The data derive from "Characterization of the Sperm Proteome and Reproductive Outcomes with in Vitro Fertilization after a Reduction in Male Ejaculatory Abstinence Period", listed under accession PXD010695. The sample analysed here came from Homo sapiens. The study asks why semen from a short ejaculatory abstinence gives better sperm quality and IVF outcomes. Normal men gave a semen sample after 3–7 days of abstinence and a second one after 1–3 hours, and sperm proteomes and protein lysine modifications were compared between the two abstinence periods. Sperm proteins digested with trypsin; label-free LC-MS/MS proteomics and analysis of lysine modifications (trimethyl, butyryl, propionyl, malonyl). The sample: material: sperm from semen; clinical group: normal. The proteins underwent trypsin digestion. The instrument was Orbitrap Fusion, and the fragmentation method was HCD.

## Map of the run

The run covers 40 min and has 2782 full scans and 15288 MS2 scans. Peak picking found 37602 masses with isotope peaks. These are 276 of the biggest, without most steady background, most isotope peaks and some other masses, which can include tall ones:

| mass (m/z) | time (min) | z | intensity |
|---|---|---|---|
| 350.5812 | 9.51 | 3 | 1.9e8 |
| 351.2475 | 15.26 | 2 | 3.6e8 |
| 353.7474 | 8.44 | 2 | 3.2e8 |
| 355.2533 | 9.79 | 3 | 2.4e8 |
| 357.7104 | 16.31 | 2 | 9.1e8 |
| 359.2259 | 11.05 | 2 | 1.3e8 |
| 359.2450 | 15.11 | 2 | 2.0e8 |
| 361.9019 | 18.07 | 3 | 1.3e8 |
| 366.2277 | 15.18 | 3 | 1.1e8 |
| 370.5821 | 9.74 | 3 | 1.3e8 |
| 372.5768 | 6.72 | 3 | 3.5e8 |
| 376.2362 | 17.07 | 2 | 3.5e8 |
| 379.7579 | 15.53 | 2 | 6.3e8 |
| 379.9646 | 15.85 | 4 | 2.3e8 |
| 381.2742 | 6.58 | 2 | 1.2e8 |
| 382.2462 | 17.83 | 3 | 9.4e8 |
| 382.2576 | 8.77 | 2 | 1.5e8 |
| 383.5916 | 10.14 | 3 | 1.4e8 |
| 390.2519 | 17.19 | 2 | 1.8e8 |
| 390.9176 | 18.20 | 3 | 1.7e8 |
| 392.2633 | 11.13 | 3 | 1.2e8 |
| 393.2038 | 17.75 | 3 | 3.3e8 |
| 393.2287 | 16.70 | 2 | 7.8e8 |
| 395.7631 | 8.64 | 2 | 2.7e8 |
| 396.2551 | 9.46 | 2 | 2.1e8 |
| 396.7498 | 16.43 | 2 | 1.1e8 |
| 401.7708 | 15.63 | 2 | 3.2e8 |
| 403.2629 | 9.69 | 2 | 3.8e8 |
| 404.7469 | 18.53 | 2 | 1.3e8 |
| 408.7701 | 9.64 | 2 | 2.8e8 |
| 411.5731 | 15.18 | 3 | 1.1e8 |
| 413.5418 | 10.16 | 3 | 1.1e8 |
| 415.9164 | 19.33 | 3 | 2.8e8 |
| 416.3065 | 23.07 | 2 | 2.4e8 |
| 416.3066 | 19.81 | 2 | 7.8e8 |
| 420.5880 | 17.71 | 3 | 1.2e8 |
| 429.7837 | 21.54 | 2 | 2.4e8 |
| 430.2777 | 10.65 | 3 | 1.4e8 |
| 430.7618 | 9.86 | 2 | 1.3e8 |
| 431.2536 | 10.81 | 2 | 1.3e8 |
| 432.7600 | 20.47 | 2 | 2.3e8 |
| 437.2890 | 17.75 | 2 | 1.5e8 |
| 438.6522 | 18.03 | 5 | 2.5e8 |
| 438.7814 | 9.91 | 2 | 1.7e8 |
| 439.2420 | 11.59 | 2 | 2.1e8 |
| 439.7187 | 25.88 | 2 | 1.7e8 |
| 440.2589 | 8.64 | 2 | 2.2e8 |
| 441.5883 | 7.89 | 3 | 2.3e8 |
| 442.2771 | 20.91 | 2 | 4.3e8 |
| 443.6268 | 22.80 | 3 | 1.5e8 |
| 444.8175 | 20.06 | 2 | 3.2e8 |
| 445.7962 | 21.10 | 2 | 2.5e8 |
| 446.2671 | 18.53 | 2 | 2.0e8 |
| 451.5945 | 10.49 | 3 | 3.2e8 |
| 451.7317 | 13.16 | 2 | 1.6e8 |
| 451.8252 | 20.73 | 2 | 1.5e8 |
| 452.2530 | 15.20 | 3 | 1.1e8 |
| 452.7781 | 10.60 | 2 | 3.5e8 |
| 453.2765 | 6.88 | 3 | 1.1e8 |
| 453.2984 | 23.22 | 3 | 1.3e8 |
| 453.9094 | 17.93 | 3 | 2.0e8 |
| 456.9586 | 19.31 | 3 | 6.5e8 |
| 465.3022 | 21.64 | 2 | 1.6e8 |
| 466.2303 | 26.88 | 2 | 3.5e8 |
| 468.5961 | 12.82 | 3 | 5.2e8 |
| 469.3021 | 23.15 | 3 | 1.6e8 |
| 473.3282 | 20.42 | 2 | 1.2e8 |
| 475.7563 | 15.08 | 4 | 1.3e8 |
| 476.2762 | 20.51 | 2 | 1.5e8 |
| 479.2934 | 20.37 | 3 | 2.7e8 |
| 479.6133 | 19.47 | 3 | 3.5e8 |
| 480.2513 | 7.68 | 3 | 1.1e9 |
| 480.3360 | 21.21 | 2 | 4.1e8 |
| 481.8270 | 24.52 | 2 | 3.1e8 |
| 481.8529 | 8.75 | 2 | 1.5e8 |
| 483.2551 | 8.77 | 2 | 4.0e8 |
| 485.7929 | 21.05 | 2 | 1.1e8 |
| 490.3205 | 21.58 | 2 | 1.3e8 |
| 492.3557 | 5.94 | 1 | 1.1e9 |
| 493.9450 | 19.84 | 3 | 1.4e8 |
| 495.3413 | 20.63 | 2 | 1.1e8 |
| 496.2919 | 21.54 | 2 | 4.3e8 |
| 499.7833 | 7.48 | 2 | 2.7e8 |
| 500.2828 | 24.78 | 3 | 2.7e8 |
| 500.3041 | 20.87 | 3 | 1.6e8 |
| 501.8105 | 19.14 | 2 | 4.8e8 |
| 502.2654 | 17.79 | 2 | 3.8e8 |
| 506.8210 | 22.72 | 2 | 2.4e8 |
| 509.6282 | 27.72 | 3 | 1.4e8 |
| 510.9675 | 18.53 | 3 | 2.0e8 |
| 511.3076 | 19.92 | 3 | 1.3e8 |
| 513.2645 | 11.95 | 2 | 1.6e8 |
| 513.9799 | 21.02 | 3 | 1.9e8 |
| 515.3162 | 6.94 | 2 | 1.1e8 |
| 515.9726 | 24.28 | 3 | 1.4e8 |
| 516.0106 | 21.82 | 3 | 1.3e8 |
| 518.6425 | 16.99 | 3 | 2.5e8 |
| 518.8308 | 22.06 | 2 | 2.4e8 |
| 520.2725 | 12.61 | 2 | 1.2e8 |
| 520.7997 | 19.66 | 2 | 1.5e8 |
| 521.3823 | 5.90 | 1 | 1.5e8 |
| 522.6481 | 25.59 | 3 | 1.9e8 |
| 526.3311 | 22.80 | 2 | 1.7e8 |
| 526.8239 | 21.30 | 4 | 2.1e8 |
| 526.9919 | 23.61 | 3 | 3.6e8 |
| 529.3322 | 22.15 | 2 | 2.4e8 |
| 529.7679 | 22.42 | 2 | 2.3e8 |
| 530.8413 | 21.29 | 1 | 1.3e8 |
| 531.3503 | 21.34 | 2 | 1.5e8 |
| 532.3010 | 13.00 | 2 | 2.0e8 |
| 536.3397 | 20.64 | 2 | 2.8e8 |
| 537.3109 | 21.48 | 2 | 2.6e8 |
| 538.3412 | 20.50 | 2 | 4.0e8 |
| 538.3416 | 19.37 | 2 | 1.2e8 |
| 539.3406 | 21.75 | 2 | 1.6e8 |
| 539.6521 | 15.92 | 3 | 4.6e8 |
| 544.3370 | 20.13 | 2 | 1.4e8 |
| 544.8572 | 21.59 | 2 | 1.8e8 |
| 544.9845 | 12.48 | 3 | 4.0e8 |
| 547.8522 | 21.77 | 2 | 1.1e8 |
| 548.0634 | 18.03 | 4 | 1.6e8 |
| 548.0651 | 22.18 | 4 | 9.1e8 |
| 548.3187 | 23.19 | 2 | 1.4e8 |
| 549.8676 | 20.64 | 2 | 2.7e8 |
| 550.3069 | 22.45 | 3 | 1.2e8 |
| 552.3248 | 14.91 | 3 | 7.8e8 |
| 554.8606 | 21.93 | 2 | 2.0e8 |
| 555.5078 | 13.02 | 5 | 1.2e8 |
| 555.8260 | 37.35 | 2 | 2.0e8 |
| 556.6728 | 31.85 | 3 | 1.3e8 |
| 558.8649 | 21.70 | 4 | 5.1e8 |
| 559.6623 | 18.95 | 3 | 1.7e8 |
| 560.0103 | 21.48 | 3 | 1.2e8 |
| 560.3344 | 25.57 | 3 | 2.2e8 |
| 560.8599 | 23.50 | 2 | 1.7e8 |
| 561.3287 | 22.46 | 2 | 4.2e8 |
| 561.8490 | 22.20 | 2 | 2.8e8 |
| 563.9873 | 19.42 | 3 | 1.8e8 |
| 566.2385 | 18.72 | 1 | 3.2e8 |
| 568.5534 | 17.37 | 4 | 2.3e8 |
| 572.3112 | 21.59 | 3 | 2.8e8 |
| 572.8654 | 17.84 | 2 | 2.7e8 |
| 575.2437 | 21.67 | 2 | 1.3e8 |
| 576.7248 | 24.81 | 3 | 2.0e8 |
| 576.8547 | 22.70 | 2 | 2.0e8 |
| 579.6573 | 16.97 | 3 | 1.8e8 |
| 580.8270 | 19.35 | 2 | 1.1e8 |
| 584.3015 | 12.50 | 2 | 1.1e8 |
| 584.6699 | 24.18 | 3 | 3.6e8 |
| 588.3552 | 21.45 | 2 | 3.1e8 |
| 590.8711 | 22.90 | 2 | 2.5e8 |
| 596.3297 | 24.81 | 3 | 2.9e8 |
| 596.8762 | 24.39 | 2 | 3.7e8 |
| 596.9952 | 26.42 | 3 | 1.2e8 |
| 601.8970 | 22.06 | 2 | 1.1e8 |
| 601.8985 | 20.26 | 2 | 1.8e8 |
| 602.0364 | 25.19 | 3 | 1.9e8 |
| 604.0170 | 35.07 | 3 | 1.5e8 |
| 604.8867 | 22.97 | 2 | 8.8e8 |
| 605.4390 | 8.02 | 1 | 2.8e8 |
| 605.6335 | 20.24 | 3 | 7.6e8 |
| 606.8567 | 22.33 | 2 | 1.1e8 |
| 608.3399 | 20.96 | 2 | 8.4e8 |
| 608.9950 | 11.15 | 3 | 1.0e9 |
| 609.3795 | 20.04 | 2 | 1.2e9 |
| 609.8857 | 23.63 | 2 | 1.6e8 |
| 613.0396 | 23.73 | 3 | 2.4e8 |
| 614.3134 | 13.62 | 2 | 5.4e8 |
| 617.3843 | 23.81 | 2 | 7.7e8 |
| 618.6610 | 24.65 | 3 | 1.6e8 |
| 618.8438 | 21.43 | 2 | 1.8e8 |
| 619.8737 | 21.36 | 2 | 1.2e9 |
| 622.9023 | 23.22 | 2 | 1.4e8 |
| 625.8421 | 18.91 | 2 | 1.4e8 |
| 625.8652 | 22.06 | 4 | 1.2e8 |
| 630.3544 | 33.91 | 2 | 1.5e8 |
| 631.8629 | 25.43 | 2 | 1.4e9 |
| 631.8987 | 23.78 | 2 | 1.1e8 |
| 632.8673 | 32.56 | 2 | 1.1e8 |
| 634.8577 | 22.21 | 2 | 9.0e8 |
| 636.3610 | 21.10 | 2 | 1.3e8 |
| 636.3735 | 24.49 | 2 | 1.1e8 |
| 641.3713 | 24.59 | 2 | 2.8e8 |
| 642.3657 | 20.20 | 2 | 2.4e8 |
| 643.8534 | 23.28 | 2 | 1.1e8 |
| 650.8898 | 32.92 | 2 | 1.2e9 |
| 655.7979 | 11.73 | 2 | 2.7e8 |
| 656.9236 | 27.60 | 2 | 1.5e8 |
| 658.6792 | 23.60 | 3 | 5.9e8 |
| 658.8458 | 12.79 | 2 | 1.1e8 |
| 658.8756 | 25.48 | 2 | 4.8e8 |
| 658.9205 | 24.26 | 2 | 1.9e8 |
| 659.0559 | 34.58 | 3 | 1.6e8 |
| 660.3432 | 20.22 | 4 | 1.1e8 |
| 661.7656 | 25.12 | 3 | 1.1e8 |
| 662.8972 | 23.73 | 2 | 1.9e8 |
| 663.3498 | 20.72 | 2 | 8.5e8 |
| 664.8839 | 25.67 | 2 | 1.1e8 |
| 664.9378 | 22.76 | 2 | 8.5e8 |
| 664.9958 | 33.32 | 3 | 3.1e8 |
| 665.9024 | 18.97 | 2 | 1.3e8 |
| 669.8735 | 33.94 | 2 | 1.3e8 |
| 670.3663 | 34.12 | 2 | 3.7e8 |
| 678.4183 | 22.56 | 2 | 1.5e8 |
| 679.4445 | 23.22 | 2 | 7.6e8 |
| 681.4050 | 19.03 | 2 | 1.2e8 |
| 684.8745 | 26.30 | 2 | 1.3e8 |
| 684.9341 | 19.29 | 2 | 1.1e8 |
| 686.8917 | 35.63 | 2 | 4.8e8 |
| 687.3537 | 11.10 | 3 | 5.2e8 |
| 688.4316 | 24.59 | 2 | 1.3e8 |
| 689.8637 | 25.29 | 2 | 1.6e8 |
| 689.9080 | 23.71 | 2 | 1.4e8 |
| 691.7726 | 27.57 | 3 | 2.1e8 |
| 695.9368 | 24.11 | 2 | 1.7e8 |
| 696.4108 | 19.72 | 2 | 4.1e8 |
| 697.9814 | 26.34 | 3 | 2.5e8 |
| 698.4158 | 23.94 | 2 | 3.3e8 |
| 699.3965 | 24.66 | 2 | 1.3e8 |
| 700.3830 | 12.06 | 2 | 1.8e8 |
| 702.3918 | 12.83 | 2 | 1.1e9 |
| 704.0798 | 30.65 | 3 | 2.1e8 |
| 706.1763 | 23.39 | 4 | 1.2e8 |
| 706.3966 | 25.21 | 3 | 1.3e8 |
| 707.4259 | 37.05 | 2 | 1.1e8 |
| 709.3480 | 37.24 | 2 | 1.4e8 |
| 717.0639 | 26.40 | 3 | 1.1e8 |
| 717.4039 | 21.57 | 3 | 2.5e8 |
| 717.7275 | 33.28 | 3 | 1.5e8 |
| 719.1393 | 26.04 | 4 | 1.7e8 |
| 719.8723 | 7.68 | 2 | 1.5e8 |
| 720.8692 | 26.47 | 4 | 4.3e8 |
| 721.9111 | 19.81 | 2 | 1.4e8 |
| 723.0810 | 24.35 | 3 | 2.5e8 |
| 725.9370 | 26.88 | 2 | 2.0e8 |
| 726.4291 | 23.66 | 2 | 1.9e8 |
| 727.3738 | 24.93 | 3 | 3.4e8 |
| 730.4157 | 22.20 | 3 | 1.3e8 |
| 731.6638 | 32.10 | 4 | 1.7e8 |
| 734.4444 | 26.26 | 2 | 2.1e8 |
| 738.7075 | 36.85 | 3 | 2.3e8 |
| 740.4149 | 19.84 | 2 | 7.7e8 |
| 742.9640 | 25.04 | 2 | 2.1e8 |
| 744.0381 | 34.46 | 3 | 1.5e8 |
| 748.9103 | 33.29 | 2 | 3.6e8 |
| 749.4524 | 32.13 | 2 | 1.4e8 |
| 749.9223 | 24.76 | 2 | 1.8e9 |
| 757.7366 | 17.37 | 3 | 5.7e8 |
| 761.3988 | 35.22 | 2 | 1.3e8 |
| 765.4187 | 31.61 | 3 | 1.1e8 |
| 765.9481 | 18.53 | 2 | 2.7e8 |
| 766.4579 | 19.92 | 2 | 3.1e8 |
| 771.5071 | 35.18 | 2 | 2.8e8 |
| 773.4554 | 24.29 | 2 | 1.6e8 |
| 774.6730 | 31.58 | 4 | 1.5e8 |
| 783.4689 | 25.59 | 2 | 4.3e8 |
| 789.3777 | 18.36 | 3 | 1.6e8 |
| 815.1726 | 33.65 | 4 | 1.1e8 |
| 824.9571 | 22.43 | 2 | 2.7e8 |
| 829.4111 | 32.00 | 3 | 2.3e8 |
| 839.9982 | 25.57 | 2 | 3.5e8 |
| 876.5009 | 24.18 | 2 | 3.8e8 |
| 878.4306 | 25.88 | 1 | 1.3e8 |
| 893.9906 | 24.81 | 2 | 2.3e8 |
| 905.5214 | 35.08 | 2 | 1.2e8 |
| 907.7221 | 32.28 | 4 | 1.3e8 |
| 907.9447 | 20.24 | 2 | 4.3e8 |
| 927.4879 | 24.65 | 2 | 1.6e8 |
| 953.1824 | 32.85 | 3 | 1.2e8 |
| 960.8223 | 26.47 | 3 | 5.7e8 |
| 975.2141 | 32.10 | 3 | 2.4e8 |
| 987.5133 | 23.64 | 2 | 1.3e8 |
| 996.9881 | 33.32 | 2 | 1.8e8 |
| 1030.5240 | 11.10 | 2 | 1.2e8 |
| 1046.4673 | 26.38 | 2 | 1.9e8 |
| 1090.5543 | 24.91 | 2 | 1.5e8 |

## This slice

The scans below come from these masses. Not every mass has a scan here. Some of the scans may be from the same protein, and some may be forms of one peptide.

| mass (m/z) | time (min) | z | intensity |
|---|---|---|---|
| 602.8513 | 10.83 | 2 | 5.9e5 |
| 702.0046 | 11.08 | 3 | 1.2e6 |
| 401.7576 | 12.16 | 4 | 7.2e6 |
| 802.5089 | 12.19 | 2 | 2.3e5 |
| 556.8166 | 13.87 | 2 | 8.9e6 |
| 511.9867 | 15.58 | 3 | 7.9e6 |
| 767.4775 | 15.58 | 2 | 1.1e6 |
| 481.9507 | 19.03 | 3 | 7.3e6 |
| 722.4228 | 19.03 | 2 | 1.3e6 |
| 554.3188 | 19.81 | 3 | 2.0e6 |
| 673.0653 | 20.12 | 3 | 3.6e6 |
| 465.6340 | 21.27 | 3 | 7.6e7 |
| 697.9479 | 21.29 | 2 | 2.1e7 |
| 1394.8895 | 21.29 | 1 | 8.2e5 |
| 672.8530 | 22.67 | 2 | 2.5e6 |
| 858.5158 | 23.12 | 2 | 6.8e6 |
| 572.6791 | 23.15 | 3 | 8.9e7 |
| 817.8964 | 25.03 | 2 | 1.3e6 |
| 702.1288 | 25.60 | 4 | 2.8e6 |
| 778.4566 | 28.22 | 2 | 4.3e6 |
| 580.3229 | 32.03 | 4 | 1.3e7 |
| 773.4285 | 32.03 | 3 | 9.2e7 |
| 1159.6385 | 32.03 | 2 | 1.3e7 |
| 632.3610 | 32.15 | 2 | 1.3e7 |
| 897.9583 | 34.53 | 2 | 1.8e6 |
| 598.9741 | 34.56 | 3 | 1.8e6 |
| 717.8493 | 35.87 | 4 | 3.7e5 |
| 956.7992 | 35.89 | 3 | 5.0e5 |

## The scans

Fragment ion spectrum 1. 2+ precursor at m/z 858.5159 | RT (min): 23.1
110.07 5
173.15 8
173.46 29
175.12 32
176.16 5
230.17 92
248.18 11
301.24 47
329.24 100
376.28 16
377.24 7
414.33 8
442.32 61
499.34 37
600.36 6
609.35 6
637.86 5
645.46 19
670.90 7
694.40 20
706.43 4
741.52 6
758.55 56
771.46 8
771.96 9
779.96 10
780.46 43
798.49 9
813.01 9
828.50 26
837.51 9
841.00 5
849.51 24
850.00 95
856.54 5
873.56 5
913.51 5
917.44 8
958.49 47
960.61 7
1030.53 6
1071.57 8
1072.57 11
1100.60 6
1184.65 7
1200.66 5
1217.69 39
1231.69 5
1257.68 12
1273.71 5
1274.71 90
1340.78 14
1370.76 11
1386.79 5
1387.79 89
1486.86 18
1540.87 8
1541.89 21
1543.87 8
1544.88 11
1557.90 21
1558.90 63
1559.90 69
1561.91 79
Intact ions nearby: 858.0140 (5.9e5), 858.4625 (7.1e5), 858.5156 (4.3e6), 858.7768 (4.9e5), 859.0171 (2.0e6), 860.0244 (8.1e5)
Assignment: (tmt)-VLGPC(cam)SDILK(tmt)R [99%]
Ion assignments:
- b1, 329.24
- precursor-NH3^2, 850.00
- intact tag, 230.17
- y9, 1274.71
- y10, 1387.79
- b2, 442.32
- y4, 758.55
- a1, 301.24
- b7, 958.49
- y8, 1217.69
- b3, 499.34
- y1, 175.12
- precursor-H2O^2, 849.51
- y10^2, 694.40
- y3, 645.46
- y9-NH3, 1257.68
- y10-NH3, 1370.76
- b10^2+i, 771.96
- b10^2, 771.46
- a2, 414.33
- b8, 1071.57
- b9, 1184.65
- y6, 960.61
- y4-NH3, 741.52
- y8^2, 609.35
- y9^2, 637.86
- y5, 873.56
- y5-NH3, 856.54
- y8-NH3, 1200.66

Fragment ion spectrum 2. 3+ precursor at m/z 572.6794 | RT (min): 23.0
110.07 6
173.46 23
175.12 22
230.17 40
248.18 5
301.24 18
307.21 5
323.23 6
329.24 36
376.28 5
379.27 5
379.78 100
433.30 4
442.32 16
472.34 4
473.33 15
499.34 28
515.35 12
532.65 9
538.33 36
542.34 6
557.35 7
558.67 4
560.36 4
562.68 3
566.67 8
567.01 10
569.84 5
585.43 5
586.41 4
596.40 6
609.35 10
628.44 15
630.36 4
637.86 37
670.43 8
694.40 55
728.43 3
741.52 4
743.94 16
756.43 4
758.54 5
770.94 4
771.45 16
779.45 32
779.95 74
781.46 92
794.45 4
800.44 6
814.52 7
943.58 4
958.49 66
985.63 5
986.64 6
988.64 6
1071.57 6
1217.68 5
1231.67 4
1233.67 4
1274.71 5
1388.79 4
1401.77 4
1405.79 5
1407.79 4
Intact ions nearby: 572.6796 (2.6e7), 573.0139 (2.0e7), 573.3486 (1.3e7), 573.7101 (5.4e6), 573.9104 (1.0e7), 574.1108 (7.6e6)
Same neutral mass as scan 1, in a different charge state and at about the same time. Shared peaks include that scan's b10^2, y1, y4, y8, y8^2, y9, y9^2 and y10^2.
Assignment: (tmt)-VLGPC(cam)SDILK(tmt)R [99%]
Ion assignments:
- y4^2, 379.78
- b7, 958.49
- y10^2, 694.40
- intact tag, 230.17
- y9^2, 637.86
- b1, 329.24
- b3, 499.34
- y1, 175.12
- a1, 301.24
- b2, 442.32
- b10^2, 771.45
- y3-NH3, 628.44
- y2-NH3, 515.35
- y8^2, 609.35
- precursor-NH3^3, 567.01
- precursor-H2O^3, 566.67
- b8, 1071.57
- y3^2, 323.23
- b4, 596.40
- y9, 1274.71
- y8, 1217.68
- y4, 758.54
- b5, 756.43
- y6-NH3, 943.58
- y4-NH3, 741.52

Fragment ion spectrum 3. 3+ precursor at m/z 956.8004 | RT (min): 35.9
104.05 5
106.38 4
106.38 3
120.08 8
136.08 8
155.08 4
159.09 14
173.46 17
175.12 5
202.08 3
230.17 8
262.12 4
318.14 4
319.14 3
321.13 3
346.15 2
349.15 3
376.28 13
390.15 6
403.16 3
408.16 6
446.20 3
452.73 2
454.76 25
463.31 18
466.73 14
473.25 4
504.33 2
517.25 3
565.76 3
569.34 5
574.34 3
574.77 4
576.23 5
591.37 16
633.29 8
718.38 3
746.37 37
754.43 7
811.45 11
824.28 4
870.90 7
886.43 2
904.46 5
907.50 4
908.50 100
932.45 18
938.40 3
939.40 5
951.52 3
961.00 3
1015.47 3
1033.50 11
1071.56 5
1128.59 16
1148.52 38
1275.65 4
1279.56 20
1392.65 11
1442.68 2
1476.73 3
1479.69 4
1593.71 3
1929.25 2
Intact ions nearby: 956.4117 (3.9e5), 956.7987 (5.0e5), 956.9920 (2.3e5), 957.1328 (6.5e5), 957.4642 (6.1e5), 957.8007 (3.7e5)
Assignment: (tmt)-NEC(cam)LWTDMLSNFGYPGYQSK(tmt) [99%]
Ion assignments:
- y6, 908.50
- b7, 1148.52
- b4, 746.37
- y6^2, 454.76
- b8, 1279.56
- b5, 932.45
- y2, 463.31
- y8, 1128.59
- y3, 591.37
- immonium W, 159.09
- y1, 376.28
- b6, 1033.50
- y5, 811.45
- b9, 1392.65
- immonium Y, 136.08
- intact tag, 230.17
- immonium F, 120.08
- b3, 633.29
- y4, 754.43
- y7, 1071.56
- a5, 904.46
- immonium M, 104.05
- internal-PG, 155.08
- b2, 473.25
- internal-GYP, 318.14
- internal-NF, 262.12
- y9, 1275.65
- b10, 1479.69
- b11, 1593.71
- internal-WTD, 403.16
- y11, 1476.73
- y3-NH3, 574.34
- internal-SNF, 349.15
- a4, 718.38
- internal-SN, 202.08
- internal-MLSN, 446.20
- internal-NFG, 319.14

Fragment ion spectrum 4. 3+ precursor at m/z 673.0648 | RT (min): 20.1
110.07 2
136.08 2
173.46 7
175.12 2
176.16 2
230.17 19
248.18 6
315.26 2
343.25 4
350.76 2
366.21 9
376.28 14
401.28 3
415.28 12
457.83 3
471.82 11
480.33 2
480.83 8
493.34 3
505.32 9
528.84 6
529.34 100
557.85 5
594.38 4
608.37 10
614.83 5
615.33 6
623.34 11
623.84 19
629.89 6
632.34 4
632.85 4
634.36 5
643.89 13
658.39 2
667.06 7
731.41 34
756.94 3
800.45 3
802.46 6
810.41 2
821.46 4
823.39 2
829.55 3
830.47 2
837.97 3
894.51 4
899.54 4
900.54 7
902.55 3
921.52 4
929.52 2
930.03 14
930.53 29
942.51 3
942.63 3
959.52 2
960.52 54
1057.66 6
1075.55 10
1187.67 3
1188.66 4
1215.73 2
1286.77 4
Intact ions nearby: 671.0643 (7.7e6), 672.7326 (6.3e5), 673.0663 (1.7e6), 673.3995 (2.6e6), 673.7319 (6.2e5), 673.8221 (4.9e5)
Assignment: (tmt)-LK(tmt)ELN(deam)GTAPEEK(tmt) [99%]
Ion assignments:
- b5^2, 529.34
- y7, 960.52
- y4, 731.41
- intact tag, 230.17
- y1, 376.28
- b8^2, 643.89
- b3^2, 415.28
- b4^2, 471.82
- b7^2, 608.37
- y8, 1075.55
- y4^2, 366.21
- y2, 505.32
- precursor-H2O^3, 667.06
- b5, 1057.66
- y5, 802.46
- b6^2, 557.85
- y3, 634.36
- b1, 343.25
- b8, 1286.77
- b11^2, 821.46
- b4, 942.63
- b10^2, 756.94
- y11^2, 837.97
- b3, 829.55
- y7-H2O, 942.51
- b7, 1215.73
- a1, 315.26
- b2^2, 350.76

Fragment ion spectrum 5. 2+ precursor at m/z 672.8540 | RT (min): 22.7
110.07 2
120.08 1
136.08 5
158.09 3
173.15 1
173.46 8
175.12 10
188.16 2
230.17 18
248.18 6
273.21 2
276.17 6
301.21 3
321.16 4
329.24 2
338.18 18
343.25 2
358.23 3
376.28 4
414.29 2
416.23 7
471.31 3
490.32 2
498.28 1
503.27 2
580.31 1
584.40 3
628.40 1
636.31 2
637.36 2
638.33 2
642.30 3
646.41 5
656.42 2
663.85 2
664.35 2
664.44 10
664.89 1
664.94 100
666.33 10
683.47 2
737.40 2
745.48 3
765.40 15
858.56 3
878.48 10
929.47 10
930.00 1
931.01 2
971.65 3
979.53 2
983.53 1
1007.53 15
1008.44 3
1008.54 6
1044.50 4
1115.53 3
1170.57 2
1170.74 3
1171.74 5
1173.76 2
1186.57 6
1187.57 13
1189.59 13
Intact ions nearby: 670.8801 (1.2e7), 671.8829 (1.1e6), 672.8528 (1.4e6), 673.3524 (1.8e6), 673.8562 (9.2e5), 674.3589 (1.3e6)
Assignment: (tmt)-ADSYVLEYR [99%]
Ion assignments:
- y2, 338.18
- intact tag, 230.17
- b7, 1007.53
- b5, 765.40
- y7, 929.47
- b4, 666.33
- y1, 175.12
- b6, 878.48
- b2, 416.23
- immonium Y, 136.08
- y8, 1044.50
- y2-NH3, 321.16
- b1, 301.21
- y1-NH3, 158.09
- a1, 273.21
- a4, 638.33
- a5, 737.40
- b3, 503.27
- a7, 979.53
- precursor-H2O^2+i, 664.35
- precursor-H2O^2, 663.85
- y4, 580.31

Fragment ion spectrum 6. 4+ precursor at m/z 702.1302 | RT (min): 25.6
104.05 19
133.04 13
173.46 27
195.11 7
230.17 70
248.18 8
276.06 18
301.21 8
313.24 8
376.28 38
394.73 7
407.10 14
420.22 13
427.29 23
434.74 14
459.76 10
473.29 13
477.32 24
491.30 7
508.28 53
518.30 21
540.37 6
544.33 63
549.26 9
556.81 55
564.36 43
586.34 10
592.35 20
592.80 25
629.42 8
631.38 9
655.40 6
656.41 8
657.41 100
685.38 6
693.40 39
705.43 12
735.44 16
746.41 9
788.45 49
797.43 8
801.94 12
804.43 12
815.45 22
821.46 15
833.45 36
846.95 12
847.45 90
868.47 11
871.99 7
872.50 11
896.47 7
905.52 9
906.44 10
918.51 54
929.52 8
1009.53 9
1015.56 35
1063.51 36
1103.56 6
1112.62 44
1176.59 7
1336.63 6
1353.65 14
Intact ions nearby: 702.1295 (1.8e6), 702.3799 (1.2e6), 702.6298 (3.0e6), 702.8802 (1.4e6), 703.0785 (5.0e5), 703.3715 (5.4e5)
Assignment: (tmt)-AATAIMC(cam)DLC(cam)K(tmt)PPPQESTK(tmt) [99%]
Ion assignments:
- b5, 657.41
- b11^2, 847.45
- intact tag, 230.17
- b4, 544.33
- y8^2, 556.81
- y6, 918.51
- y7^2, 508.28
- b6, 788.45
- y8, 1112.62
- y3, 564.36
- y4, 693.40
- y1, 376.28
- b8, 1063.51
- y7, 1015.56
- y2, 477.32
- y10^2, 815.45
- internal-C(cam)K(tmt), 518.30
- immonium M, 104.05
- internal-C(cam)D, 276.06
- y9^2, 735.44
- y5, 821.46
- internal-MC(cam)D, 407.10
- internal-PPPQ, 420.22
- b3, 473.29
- immonium C(cam), 133.04
- y5-NH3, 804.43
- y11^2+i, 872.50
- y6^2, 459.76
- internal-DLC(cam)K(tmt), 746.41
- internal-LC(cam)K(tmt), 631.38
- internal-PPPQE, 549.26
- y13^2, 1009.53
- y12^2, 929.52
- b1, 301.21
- a5, 629.42
- b9, 1176.59
- y11^2, 871.99
- internal-PP, 195.11
- b10, 1336.63

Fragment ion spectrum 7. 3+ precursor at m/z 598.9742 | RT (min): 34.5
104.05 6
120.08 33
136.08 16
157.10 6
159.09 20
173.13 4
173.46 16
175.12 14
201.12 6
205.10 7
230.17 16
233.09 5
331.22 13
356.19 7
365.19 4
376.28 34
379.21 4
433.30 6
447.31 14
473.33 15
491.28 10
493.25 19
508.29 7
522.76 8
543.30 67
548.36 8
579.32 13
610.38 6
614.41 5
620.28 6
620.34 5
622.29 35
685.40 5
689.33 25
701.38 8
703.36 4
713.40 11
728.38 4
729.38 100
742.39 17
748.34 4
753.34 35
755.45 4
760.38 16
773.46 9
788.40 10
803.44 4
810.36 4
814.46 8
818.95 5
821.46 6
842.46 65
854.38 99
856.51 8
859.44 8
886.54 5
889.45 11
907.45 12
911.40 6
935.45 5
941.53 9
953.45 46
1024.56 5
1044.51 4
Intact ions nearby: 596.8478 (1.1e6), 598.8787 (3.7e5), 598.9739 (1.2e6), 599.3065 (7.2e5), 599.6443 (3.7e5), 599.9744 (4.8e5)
Assignment: (tmt)-TPDWLVTMENGFR [99%]
Ion assignments:
- b4, 729.38
- y7, 854.38
- b3, 543.30
- b5, 842.46
- y8, 953.45
- y6, 753.34
- y5, 622.29
- immonium F, 120.08
- immonium W, 159.09
- y4, 493.25
- intact tag, 230.17
- y1, 175.12
- b1, 331.22
- b6, 941.53
- a4, 701.38
- a5, 814.46
- internal-TM-CO, 205.10
- immonium M, 104.05
- internal-VT, 201.12
- b7-H2O, 1024.56
- internal-TM, 233.09
- y8-H2O, 935.45
- y3, 379.21
- internal-VT-CO, 173.13

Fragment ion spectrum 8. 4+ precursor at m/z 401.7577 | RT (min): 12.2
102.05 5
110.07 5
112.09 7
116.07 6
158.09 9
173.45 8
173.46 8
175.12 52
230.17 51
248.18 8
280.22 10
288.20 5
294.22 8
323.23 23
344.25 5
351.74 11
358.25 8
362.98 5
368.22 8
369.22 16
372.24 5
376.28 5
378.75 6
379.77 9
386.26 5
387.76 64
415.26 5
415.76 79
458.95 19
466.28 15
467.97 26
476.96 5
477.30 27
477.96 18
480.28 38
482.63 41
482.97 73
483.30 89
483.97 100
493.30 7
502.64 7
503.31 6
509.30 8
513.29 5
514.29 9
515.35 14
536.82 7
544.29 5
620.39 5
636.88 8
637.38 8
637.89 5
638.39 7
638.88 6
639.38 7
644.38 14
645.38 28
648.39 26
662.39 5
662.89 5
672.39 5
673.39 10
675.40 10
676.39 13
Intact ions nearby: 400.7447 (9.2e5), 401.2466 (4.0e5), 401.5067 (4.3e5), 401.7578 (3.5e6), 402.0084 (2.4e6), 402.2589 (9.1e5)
Assignment: (tmt)-K(tmt)QDELK(tmt)R [99%]
Ion assignments:
- b3^2, 415.76
- y4^2, 387.76
- y1, 175.12
- intact tag, 230.17
- b4^2, 480.28
- b6^3, 477.30
- y3^2, 323.23
- y2-NH3, 515.35
- y1-NH3, 158.09
- b2^2, 358.25
- b1^2, 294.22
- y6^2, 509.30
- b5^2, 536.82
- immonium R-NH3, 112.09
- y4-H2O^2, 378.75
- immonium E, 102.05

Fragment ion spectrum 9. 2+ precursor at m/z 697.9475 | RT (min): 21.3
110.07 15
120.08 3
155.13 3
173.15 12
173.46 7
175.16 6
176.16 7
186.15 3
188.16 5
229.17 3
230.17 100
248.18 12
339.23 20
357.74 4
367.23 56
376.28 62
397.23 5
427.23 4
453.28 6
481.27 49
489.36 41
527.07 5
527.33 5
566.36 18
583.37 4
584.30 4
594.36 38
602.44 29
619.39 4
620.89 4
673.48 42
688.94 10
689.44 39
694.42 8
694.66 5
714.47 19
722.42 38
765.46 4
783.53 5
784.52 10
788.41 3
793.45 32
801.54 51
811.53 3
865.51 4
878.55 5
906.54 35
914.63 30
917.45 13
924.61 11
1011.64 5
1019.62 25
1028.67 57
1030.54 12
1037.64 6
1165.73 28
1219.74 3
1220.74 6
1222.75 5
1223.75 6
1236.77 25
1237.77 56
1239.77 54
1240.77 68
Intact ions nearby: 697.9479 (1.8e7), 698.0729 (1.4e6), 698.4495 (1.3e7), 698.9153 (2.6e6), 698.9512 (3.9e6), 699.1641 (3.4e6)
Assignment: (tmt)-HNIQALLK(tmt) [99%]
Ion assignments:
- intact tag, 230.17
- y1, 376.28
- y7, 1028.67
- b1, 367.23
- y5, 801.54
- b2, 481.27
- y4, 673.48
- y2, 489.36
- precursor-NH3^2, 689.44
- b3, 594.36
- b4, 722.42
- b6, 906.54
- b5, 793.45
- y6, 914.63
- y3, 602.44
- b7, 1019.62
- a1, 339.23
- a3, 566.36
- immonium H, 110.07
- precursor-H2O^2, 688.94
- y5-NH3, 784.52
- a4, 694.42
- a2, 453.28
- y7-NH3, 1011.64
- a6, 878.55
- b5^2, 397.23
- internal-NIQA, 427.23
- a5, 765.46

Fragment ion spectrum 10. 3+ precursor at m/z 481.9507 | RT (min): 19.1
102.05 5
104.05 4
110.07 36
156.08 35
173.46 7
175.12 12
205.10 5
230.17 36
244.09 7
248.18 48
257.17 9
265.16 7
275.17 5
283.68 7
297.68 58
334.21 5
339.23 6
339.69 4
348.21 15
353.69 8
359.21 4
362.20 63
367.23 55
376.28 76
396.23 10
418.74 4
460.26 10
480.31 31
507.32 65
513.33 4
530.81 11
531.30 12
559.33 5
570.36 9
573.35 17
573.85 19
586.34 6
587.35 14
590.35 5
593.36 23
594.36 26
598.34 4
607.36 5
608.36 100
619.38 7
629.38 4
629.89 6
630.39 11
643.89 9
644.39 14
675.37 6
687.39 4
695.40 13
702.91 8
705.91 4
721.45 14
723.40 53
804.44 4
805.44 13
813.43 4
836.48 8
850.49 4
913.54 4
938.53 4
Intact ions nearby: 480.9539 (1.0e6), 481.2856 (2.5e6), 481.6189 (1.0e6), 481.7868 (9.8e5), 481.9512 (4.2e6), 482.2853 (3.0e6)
Assignment: (tmt)-HINELTMK(tmt) [99%]
Ion assignments:
- y3, 608.36
- y1, 376.28
- y2, 507.32
- b4^2, 362.20
- b3^2, 297.68
- b1, 367.23
- b4, 723.40
- immonium H, 110.07
- intact tag, 230.17
- b2, 480.31
- b3, 594.36
- y4, 721.45
- a4, 695.40
- b6-H2O^2, 460.26
- b4-NH3^2, 353.69
- b5, 836.48
- internal-NE, 244.09
- a1, 339.23
- immonium E, 102.05
- y3-H2O, 590.35
- b5^2, 418.74
- y5, 850.49
- immonium M, 104.05

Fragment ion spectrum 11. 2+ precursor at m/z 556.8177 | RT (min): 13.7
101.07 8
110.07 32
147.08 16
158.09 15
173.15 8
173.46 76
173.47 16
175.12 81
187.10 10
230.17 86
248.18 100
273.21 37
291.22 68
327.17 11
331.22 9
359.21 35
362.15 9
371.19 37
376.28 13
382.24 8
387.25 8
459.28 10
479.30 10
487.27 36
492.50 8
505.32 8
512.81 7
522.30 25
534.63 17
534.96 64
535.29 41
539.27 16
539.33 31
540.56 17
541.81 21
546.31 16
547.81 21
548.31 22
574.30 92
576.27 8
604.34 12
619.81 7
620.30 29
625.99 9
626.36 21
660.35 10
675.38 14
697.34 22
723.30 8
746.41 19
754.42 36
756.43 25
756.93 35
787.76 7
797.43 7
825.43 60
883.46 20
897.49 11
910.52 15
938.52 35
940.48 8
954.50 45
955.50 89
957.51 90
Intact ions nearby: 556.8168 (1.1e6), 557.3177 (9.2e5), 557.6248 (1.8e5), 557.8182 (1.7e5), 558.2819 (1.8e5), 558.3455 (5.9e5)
Assignment: (tmt)-EQSPPGLR [95%]
Ion assignments:
- b3, 574.30
- intact tag, 230.17
- y1, 175.12
- b6, 825.43
- y7, 754.42
- b2, 487.27
- b7, 938.52
- b1, 359.21
- y5, 539.33
- y5-NH3, 522.30
- precursor-H2O^2+i, 548.31
- precursor-H2O^2, 547.81
- y6, 626.36
- a3, 546.31
- a7, 910.52
- y1-NH3, 158.09
- a2, 459.28
- a1, 331.22
- immonium Q, 101.07

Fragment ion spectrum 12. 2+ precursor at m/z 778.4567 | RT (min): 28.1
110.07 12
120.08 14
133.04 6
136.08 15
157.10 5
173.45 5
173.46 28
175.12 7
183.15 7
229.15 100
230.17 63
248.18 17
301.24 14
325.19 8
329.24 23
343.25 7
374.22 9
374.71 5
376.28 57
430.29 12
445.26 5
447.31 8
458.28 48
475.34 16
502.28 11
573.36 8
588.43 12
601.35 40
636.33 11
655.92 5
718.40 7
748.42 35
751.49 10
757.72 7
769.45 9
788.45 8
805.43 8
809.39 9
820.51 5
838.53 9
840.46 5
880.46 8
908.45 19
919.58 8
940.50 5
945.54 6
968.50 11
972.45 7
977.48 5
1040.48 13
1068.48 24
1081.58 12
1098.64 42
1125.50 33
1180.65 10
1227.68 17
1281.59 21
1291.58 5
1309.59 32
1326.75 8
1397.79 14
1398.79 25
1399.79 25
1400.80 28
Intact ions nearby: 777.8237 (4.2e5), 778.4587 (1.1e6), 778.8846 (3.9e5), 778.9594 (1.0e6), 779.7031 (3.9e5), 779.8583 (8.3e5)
Assignment: (tmt)-VEPYSYLVK(tmt) [99%]
Ion assignments:
- intact tag, 230.17
- y1, 376.28
- b2, 458.28
- y7, 1098.64
- b1, 329.24
- y8, 1227.68
- y2, 475.34
- immonium Y, 136.08
- a1, 301.24
- a2, 430.29
- b7, 1081.58
- y3, 588.43
- b6, 968.50
- b8, 1180.65
- y4, 751.49
- y5, 838.53
- precursor-H2O^2, 769.45
- b5, 805.43
- b4, 718.40
- y5-H2O, 820.51
- a6, 940.50

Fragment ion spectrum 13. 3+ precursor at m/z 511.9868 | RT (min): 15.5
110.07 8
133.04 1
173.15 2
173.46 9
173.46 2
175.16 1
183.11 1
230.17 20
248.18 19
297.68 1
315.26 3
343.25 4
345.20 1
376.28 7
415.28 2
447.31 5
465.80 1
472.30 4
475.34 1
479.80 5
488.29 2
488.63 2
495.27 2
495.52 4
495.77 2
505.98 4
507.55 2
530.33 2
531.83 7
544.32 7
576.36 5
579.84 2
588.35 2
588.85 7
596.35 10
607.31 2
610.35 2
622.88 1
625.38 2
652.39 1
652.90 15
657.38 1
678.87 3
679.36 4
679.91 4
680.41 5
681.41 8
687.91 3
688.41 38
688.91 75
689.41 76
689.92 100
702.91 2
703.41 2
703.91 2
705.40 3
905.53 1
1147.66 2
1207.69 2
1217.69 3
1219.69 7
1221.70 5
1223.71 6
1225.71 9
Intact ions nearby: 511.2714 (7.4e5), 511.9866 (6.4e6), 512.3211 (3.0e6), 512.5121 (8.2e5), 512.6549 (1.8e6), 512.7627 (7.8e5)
Assignment: (tmt)-LEK(tmt)EEAK(tmt) [90%]
Ion assignments:
- intact tag, 230.17
- y6^2, 596.35
- y1, 376.28
- y5^2, 531.83
- b5^2, 544.32
- y3, 576.36
- y2, 447.31
- b4^2, 479.80
- b1, 343.25
- precursor-H2O^3, 505.98
- b2, 472.30
- y4, 705.40
- a1, 315.26
- b6^2, 579.84
- b3^2, 415.28

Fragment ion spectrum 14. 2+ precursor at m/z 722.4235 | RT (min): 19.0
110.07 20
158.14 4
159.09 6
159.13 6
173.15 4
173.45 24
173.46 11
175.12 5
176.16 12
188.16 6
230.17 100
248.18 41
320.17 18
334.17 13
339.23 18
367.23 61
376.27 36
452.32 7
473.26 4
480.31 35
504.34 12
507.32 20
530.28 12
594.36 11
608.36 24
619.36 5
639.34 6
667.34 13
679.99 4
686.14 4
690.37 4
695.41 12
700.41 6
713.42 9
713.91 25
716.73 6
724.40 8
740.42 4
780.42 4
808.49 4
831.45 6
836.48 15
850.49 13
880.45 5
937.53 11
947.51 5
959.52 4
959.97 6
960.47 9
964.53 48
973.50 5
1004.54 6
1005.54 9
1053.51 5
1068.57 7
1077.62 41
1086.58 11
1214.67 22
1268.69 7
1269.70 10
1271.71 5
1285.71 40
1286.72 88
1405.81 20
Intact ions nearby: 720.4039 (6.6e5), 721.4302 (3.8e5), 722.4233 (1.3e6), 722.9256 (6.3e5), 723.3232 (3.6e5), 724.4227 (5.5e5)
Same neutral mass as scan 10, at another charge and at about the same time. Shared peaks include scan 10's b1, b2, b3, b5, y1, y2, y3 and y5.
Assignment: (tmt)-HINELTMK(tmt) [99%]
Ion assignments:
- intact tag, 230.17
- b1, 367.23
- y6, 964.53
- y7, 1077.62
- y1, 376.27
- b2, 480.31
- precursor-NH3^2, 713.91
- y3, 608.36
- y2, 507.32
- immonium H, 110.07
- a1, 339.23
- b5, 836.48
- y5, 850.49
- b6, 937.53
- b3, 594.36
- precursor-H2O^2, 713.42
- b7, 1068.57
- a2, 452.32
- y6-NH3, 947.51
- a5, 808.49

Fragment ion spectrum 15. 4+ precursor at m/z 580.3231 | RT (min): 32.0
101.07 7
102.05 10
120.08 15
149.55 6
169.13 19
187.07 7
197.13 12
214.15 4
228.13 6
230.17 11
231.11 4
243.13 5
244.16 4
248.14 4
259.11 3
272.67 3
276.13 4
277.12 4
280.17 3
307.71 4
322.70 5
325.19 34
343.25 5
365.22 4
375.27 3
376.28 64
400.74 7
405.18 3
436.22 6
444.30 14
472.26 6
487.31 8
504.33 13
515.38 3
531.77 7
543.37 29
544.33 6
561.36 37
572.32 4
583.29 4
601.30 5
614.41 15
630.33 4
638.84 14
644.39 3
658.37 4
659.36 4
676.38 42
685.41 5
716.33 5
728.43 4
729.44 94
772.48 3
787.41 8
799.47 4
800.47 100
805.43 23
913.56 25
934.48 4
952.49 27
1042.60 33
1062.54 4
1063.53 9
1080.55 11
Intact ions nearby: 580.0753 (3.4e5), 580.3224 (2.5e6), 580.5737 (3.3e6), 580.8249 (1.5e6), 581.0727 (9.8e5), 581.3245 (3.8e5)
Assignment: (tmt)-LTVADALEPVQFEDGQK(tmt) [99%]
Ion assignments:
- b6, 800.47
- b5, 729.44
- y1, 376.28
- y4, 676.38
- y3, 561.36
- internal-PVQ, 325.19
- b8, 1042.60
- b3, 543.37
- y6, 952.49
- b7, 913.56
- y5, 805.43
- internal-PV-CO, 169.13
- b4, 614.41
- immonium F, 120.08
- b2, 444.30
- y9^2, 638.84
- y2, 504.33
- internal-PV, 197.13
- intact tag, 230.17
- y7, 1080.55
- immonium E, 102.05
- y7-NH3, 1063.53
- y2-NH3, 487.31
- y5-H2O, 787.41
- internal-AD, 187.07
- immonium Q, 101.07
- y7-H2O^2, 531.77
- internal-VQ, 228.13
- internal-PVQF, 472.26
- y3-NH3, 544.33
- internal-PVQFE, 601.30
- internal-PVQFED, 716.33
- b1, 343.25
- internal-LE, 243.13
- y2-NH3^2, 244.16
- y9-NH3^2, 630.33
- y6-H2O, 934.48
- y4-NH3, 659.36
- internal-QF, 276.13
- internal-FE, 277.12
- y7-H2O, 1062.54
- y4-H2O, 658.37
- internal-QF-CO, 248.14
- internal-FE-H2O, 259.11
- a3, 515.38
- y3-NH3^2, 272.67
- a6, 772.48
- internal-QFE, 405.18

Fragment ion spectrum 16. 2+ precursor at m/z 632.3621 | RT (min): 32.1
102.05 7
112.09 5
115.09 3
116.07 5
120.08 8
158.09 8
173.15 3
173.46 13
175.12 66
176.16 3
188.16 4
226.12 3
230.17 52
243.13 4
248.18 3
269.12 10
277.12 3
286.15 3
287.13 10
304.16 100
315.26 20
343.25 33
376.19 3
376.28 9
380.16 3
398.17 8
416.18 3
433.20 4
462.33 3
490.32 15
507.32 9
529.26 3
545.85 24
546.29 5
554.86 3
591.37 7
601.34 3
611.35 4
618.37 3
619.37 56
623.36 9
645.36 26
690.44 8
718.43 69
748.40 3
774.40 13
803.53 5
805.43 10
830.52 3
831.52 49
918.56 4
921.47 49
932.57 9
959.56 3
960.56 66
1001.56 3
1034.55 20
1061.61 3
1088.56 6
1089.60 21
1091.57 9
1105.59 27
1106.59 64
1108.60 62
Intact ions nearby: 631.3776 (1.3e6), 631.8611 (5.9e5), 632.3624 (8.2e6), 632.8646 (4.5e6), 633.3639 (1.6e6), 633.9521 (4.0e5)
Assignment: (tmt)-LFEVLEER [99%]
Ion assignments:
- y2, 304.16
- b4, 718.43
- y1, 175.12
- b6, 960.56
- b3, 619.37
- intact tag, 230.17
- y7, 921.47
- b5, 831.52
- b1, 343.25
- y5, 645.36
- b7, 1089.60
- a1, 315.26
- b2, 490.32
- y6, 774.40
- y2-NH3, 287.13
- precursor-H2O^2, 623.36
- a6, 932.57
- a4, 690.44
- immonium F, 120.08
- y1-NH3, 158.09
- a3, 591.37
- immonium E, 102.05
- y4, 546.29
- immonium R-NH3, 112.09
- a5, 803.53
- internal-LE, 243.13
- y3, 433.20
- internal-FE, 277.12
- y3-NH3, 416.18
- y4-NH3, 529.26
- a2, 462.33
- internal-FEV, 376.19
- a7, 1061.61
- y2-H2O, 286.15

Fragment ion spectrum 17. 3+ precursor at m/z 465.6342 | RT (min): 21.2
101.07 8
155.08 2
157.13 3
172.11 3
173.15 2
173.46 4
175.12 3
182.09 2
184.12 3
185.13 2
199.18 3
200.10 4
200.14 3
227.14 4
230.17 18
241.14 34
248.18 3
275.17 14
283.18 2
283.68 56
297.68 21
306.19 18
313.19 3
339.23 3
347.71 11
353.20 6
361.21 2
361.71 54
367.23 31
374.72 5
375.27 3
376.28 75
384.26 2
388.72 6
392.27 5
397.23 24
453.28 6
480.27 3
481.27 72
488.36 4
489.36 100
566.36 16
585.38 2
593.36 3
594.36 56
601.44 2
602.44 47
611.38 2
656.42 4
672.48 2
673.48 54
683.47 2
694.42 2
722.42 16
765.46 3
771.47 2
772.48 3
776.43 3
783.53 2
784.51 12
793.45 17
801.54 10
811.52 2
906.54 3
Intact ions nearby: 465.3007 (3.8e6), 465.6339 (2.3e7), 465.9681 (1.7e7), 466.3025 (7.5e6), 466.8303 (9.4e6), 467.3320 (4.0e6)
Same neutral mass as scan 9, in a different charge state and at about the same time. The peaks in common include that scan's b5, b5^2, b6, y1, y2, y3, y4 and y5.
Assignment: (tmt)-HNIQALLK(tmt) [99%]
Ion assignments:
- y2, 489.36
- y1, 376.28
- b2, 481.27
- b3, 594.36
- y4, 673.48
- b4^2, 361.71
- y3, 602.44
- b2^2, 241.14
- b1, 367.23
- b5^2, 397.23
- b3^2, 297.68
- intact tag, 230.17
- b5, 793.45
- a3, 566.36
- b4, 722.42
- y5-NH3, 784.51
- y5, 801.54
- immonium Q, 101.07
- b5-NH3^2, 388.72
- b4-NH3^2, 353.20
- a2, 453.28
- internal-QA, 200.10
- a5, 765.46
- internal-AL-CO, 157.13
- a1, 339.23
- internal-QA-CO, 172.11
- b1^2, 184.12
- internal-IQA, 313.19
- b5-NH3, 776.43
- b6, 906.54
- a4, 694.42
- internal-AL, 185.13

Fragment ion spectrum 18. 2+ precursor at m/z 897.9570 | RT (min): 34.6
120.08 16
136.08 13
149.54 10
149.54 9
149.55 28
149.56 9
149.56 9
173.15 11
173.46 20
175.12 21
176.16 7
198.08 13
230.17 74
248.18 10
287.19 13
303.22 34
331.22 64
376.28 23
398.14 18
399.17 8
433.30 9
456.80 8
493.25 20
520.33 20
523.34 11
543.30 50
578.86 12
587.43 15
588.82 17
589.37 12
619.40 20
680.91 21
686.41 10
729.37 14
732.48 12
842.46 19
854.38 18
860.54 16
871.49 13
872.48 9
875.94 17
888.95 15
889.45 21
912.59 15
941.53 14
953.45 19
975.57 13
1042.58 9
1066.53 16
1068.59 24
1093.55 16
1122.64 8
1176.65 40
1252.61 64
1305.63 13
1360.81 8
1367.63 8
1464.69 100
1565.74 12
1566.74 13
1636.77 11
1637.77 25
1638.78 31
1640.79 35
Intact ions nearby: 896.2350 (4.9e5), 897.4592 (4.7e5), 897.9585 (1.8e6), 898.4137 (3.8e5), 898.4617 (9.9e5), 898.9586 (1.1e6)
The same neutral mass as scan 7, at another charge and at about the same time. Shared peaks include that scan's b3, b4, b5, b6, y1, y4, y7 and y8.
Assignment: (tmt)-TPDWLVTMENGFR [99%]
Ion assignments:
- y12, 1464.69
- intact tag, 230.17
- y10, 1252.61
- b1, 331.22
- b3, 543.30
- a1, 303.22
- y1, 175.12
- precursor-H2O^2+i, 889.45
- y4, 493.25
- b5, 842.46
- y8, 953.45
- y7, 854.38
- y9, 1066.53
- immonium F, 120.08
- precursor-H2O^2, 888.95
- b6, 941.53
- b4, 729.37
- b7, 1042.58
- y11, 1367.63
- internal-PDW, 399.17
Likely interfering peptide: (tmt)-K(tmt)PEVPFFGPLFDGAIVSGK(tmt) [z=3] - y1 376.28, y2 433.30, y3 520.33, y4 619.40, y5 732.48, y7 860.54, b4 912.59, y8 975.57, y9 1122.64, b8 1360.81

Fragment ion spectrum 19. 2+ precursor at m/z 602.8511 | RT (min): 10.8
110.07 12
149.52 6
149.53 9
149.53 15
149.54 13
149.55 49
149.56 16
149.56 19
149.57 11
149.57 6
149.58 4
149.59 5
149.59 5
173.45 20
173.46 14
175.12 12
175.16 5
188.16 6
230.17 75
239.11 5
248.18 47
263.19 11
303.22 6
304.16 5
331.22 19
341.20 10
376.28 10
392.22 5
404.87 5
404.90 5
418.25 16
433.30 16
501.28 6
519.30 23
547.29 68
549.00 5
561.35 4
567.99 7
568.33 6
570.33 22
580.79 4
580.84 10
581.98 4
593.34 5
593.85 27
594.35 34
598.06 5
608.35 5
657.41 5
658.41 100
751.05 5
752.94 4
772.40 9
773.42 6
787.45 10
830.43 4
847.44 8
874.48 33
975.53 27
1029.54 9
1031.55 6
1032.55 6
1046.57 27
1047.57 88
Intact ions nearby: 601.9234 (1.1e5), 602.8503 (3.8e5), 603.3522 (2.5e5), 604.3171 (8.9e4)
Assignment: (tmt)-TSEPQGK(tmt) [99%]
Ion assignments:
- y4, 658.41
- intact tag, 230.17
- b3, 547.29
- precursor-H2O^2+i, 594.35
- y6, 874.48
- precursor-H2O^2, 593.85
- a3, 519.30
- b1, 331.22
- y2, 433.30
- b2, 418.25
- y5, 787.45
- y1, 376.28
- b5, 772.40
- a1, 303.22
- y3, 561.35

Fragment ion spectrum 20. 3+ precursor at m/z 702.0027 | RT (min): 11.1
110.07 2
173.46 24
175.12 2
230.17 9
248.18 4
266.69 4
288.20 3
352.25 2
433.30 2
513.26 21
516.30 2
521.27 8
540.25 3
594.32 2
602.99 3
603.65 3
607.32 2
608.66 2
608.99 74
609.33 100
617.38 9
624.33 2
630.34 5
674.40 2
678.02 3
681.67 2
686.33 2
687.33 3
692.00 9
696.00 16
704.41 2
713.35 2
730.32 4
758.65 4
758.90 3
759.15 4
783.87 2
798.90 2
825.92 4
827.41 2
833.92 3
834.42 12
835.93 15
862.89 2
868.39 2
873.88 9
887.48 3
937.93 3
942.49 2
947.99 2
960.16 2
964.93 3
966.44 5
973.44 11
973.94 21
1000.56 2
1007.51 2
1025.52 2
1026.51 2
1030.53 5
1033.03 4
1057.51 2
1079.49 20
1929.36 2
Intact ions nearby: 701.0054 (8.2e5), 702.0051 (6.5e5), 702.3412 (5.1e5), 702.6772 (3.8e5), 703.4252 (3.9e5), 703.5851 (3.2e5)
Assignment: unassigned

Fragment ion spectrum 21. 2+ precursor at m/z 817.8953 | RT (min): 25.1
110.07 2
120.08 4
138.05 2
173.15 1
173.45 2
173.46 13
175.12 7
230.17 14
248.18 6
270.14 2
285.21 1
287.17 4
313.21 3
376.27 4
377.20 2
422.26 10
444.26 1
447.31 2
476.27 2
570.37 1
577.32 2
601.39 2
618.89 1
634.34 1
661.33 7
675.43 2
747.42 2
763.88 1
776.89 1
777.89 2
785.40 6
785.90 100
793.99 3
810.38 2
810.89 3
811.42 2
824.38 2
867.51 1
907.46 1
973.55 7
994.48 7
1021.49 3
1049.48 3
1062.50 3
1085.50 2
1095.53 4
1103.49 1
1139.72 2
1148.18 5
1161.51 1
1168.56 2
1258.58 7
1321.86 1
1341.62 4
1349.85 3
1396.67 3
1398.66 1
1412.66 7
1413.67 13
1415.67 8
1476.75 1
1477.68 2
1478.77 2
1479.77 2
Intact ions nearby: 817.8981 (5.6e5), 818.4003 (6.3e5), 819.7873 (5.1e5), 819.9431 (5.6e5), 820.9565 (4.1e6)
Assignment: (tmt)-M(ox)YTGLC(cam)NFVER [90%]
Ion assignments:
- precursor-CH4SO^2, 785.90
- intact tag, 230.17
- y1, 175.12
- y10, 1258.58
- y8, 994.48
- y9, 1095.53
- immonium F, 120.08
- b10-CH4SO, 1396.67
- b7-CH4SO, 1021.49
- b5-CH4SO, 747.42
- b5, 811.42
- b7, 1085.50
- y6, 824.38
- b8-CH4SO, 1168.56
- b3-CH4SO, 577.32
- b1, 377.20
- b2-CH4SO, 476.27
- b6-CH4SO, 907.46
- b4-CH4SO, 634.34

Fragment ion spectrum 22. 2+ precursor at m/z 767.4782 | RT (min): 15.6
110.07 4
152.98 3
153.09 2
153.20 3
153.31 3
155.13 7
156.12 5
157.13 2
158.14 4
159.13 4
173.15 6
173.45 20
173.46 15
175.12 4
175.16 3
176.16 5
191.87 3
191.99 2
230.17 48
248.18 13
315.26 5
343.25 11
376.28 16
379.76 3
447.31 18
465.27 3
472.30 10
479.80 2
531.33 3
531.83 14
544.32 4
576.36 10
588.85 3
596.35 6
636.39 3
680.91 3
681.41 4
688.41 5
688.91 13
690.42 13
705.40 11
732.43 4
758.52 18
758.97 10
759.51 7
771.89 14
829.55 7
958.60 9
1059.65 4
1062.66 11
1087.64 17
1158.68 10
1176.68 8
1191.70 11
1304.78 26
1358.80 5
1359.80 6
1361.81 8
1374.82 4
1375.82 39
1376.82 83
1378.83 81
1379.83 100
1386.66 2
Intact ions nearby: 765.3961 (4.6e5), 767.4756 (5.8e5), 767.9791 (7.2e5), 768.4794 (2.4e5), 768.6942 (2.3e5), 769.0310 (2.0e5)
The same neutral mass as scan 13, in a different charge state and at about the same time. Recurring here: scan 13's b4^2, b5^2, y1, y2, y3, y4, y5^2 and y6^2.
Assignment: (tmt)-LEK(tmt)EEAK(tmt) [99%]
Ion assignments:
- intact tag, 230.17
- y2, 447.31
- b5, 1087.64
- y1, 376.28
- y5^2, 531.83
- y6, 1191.70
- y4, 705.40
- y5, 1062.66
- b1, 343.25
- b6, 1158.68
- y3, 576.36
- b2, 472.30
- b4, 958.60
- b3, 829.55
- y6^2, 596.35
- a1, 315.26
- a5, 1059.65
- b5^2, 544.32
- b4^2, 479.80

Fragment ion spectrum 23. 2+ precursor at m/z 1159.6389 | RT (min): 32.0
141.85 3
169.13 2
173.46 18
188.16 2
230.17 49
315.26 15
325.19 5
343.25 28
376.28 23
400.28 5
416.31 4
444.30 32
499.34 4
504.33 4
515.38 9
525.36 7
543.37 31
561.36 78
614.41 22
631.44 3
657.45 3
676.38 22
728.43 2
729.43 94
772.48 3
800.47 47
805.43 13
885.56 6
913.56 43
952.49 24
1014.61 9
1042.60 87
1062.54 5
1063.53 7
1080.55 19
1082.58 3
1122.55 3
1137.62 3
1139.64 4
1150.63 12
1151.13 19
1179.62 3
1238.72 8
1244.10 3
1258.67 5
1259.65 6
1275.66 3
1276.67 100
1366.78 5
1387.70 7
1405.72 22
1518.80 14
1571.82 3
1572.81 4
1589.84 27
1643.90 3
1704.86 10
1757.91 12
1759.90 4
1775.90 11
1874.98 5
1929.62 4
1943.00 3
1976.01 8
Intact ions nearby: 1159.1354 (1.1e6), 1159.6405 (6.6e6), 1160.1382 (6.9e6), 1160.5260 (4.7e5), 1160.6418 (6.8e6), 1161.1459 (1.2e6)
The same neutral mass as scan 15, in a different charge state and at about the same time. Recurring here: that scan's b8, y1, y2, y3, y4, y5, y6 and y7.
Assignment: (tmt)-LTVADALEPVQFEDGQK(tmt) [99%]
Ion assignments:
- y9, 1276.67
- b5, 729.43
- b8, 1042.60
- y3, 561.36
- intact tag, 230.17
- b6, 800.47
- b7, 913.56
- b2, 444.30
- b3, 543.37
- b1, 343.25
- y12, 1589.84
- y6, 952.49
- y1, 376.28
- b4, 614.41
- y10, 1405.72
- y4, 676.38
- y7, 1080.55
- precursor-NH3^2, 1151.13
- a1, 315.26
- y11, 1518.80
- y5, 805.43
- precursor-H2O^2, 1150.63
- b14, 1757.91
- y14, 1775.90
- y13, 1704.86
- a8, 1014.61
- a3, 515.38
- b10, 1238.72
- y16, 1976.01
- y10-H2O, 1387.70
- b3-H2O, 525.36
- y7-NH3, 1063.53
- a7, 885.56
- y9-NH3, 1259.65
- b11, 1366.78
- y9-H2O, 1258.67
- internal-PVQ, 325.19
- y7-H2O, 1062.54
- y15, 1874.98
- y2, 504.33
- y12-NH3, 1572.81
- b9, 1139.64
- a2, 416.31
- a6, 772.48
- y8, 1179.62
- y12-H2O, 1571.82
- b16, 1943.00

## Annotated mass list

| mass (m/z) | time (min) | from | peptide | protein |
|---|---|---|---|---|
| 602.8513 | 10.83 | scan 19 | (tmt)-TSEPQGK(tmt) | FAM209B (or a close relative) |
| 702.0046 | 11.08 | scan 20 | not assigned | - |
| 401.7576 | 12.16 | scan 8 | (tmt)-K(tmt)QDELK(tmt)R | CAND1 (or a close relative) |
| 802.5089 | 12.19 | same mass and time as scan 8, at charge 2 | (tmt)-K(tmt)QDELK(tmt)R | CAND1 (or a close relative) |
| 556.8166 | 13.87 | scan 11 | (tmt)-EQSPPGLR | FAM209B (or a close relative) |
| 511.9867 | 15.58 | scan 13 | (tmt)-LEK(tmt)EEAK(tmt) | PRKAR1A |
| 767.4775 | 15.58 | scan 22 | (tmt)-LEK(tmt)EEAK(tmt) | PRKAR1A |
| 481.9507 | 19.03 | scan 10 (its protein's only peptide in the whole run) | (tmt)-HINELTMK(tmt) | TBC1D17 (rests on one peptide) |
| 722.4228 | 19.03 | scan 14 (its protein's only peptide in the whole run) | (tmt)-HINELTMK(tmt) | TBC1D17 (rests on one peptide) |
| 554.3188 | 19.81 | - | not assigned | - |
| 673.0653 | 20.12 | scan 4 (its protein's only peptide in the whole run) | (tmt)-LK(tmt)ELN(deam)GTAPEEK(tmt) | PLAA (rests on one peptide) |
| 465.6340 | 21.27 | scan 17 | (tmt)-HNIQALLK(tmt) | PRKAR1A |
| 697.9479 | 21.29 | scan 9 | (tmt)-HNIQALLK(tmt) | PRKAR1A |
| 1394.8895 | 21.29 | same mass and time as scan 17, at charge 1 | (tmt)-HNIQALLK(tmt) | PRKAR1A |
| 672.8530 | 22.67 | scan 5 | (tmt)-ADSYVLEYR | TRIM36 |
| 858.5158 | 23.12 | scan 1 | (tmt)-VLGPC(cam)SDILK(tmt)R | PRKAR1A |
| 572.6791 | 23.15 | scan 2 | (tmt)-VLGPC(cam)SDILK(tmt)R | PRKAR1A |
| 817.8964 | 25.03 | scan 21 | (tmt)-M(ox)YTGLC(cam)NFVER | TIMP3 |
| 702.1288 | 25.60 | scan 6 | (tmt)-AATAIMC(cam)DLC(cam)K(tmt)PPPQESTK(tmt) | TRIM36 |
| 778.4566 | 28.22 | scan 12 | (tmt)-VEPYSYLVK(tmt) | TRIM36 |
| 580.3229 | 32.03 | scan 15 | (tmt)-LTVADALEPVQFEDGQK(tmt) | PRKAR1A |
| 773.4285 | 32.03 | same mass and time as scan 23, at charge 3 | (tmt)-LTVADALEPVQFEDGQK(tmt) | PRKAR1A |
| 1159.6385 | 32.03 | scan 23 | (tmt)-LTVADALEPVQFEDGQK(tmt) | PRKAR1A |
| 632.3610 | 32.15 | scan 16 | (tmt)-LFEVLEER | TRIM36 |
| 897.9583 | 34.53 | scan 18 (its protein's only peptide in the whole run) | (tmt)-TPDWLVTMENGFR | FAM170A (rests on one peptide) |
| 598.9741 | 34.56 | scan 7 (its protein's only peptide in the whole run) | (tmt)-TPDWLVTMENGFR | FAM170A (rests on one peptide) |
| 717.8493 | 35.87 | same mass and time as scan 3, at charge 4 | (tmt)-NEC(cam)LWTDMLSNFGYPGYQSK(tmt) | TIMP3 |
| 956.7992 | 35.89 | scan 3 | (tmt)-NEC(cam)LWTDMLSNFGYPGYQSK(tmt) | TIMP3 |

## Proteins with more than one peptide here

- Scans 1, 2, 9, 13, 15, 17, 22 and 23: 4 peptides of cAMP-dependent protein kinase type I-alpha regulatory subunit (PRKAR1A, P10644). These scans cover residues 25-32, 57-63, 265-281 and 358-368 of its 381 residues.
- Scans 3 and 21: 2 peptides of Metalloproteinase inhibitor 3 (TIMP3, P35625). These scans cover residues 113-123 and 161-180 of its 211 residues.
- Scans 5, 6, 12 and 16: 4 peptides of E3 ubiquitin-protein ligase TRIM36 (TRIM36, Q9NQ86). These scans cover residues 151-169, 306-313, 445-453 and 580-588 of its 728 residues.
- Scans 11 and 19: 2 peptides of Protein FAM209B (FAM209B, Q5JX69). These scans cover residues 29-35 and 84-91 of its 171 residues. Each could also come from a close relative.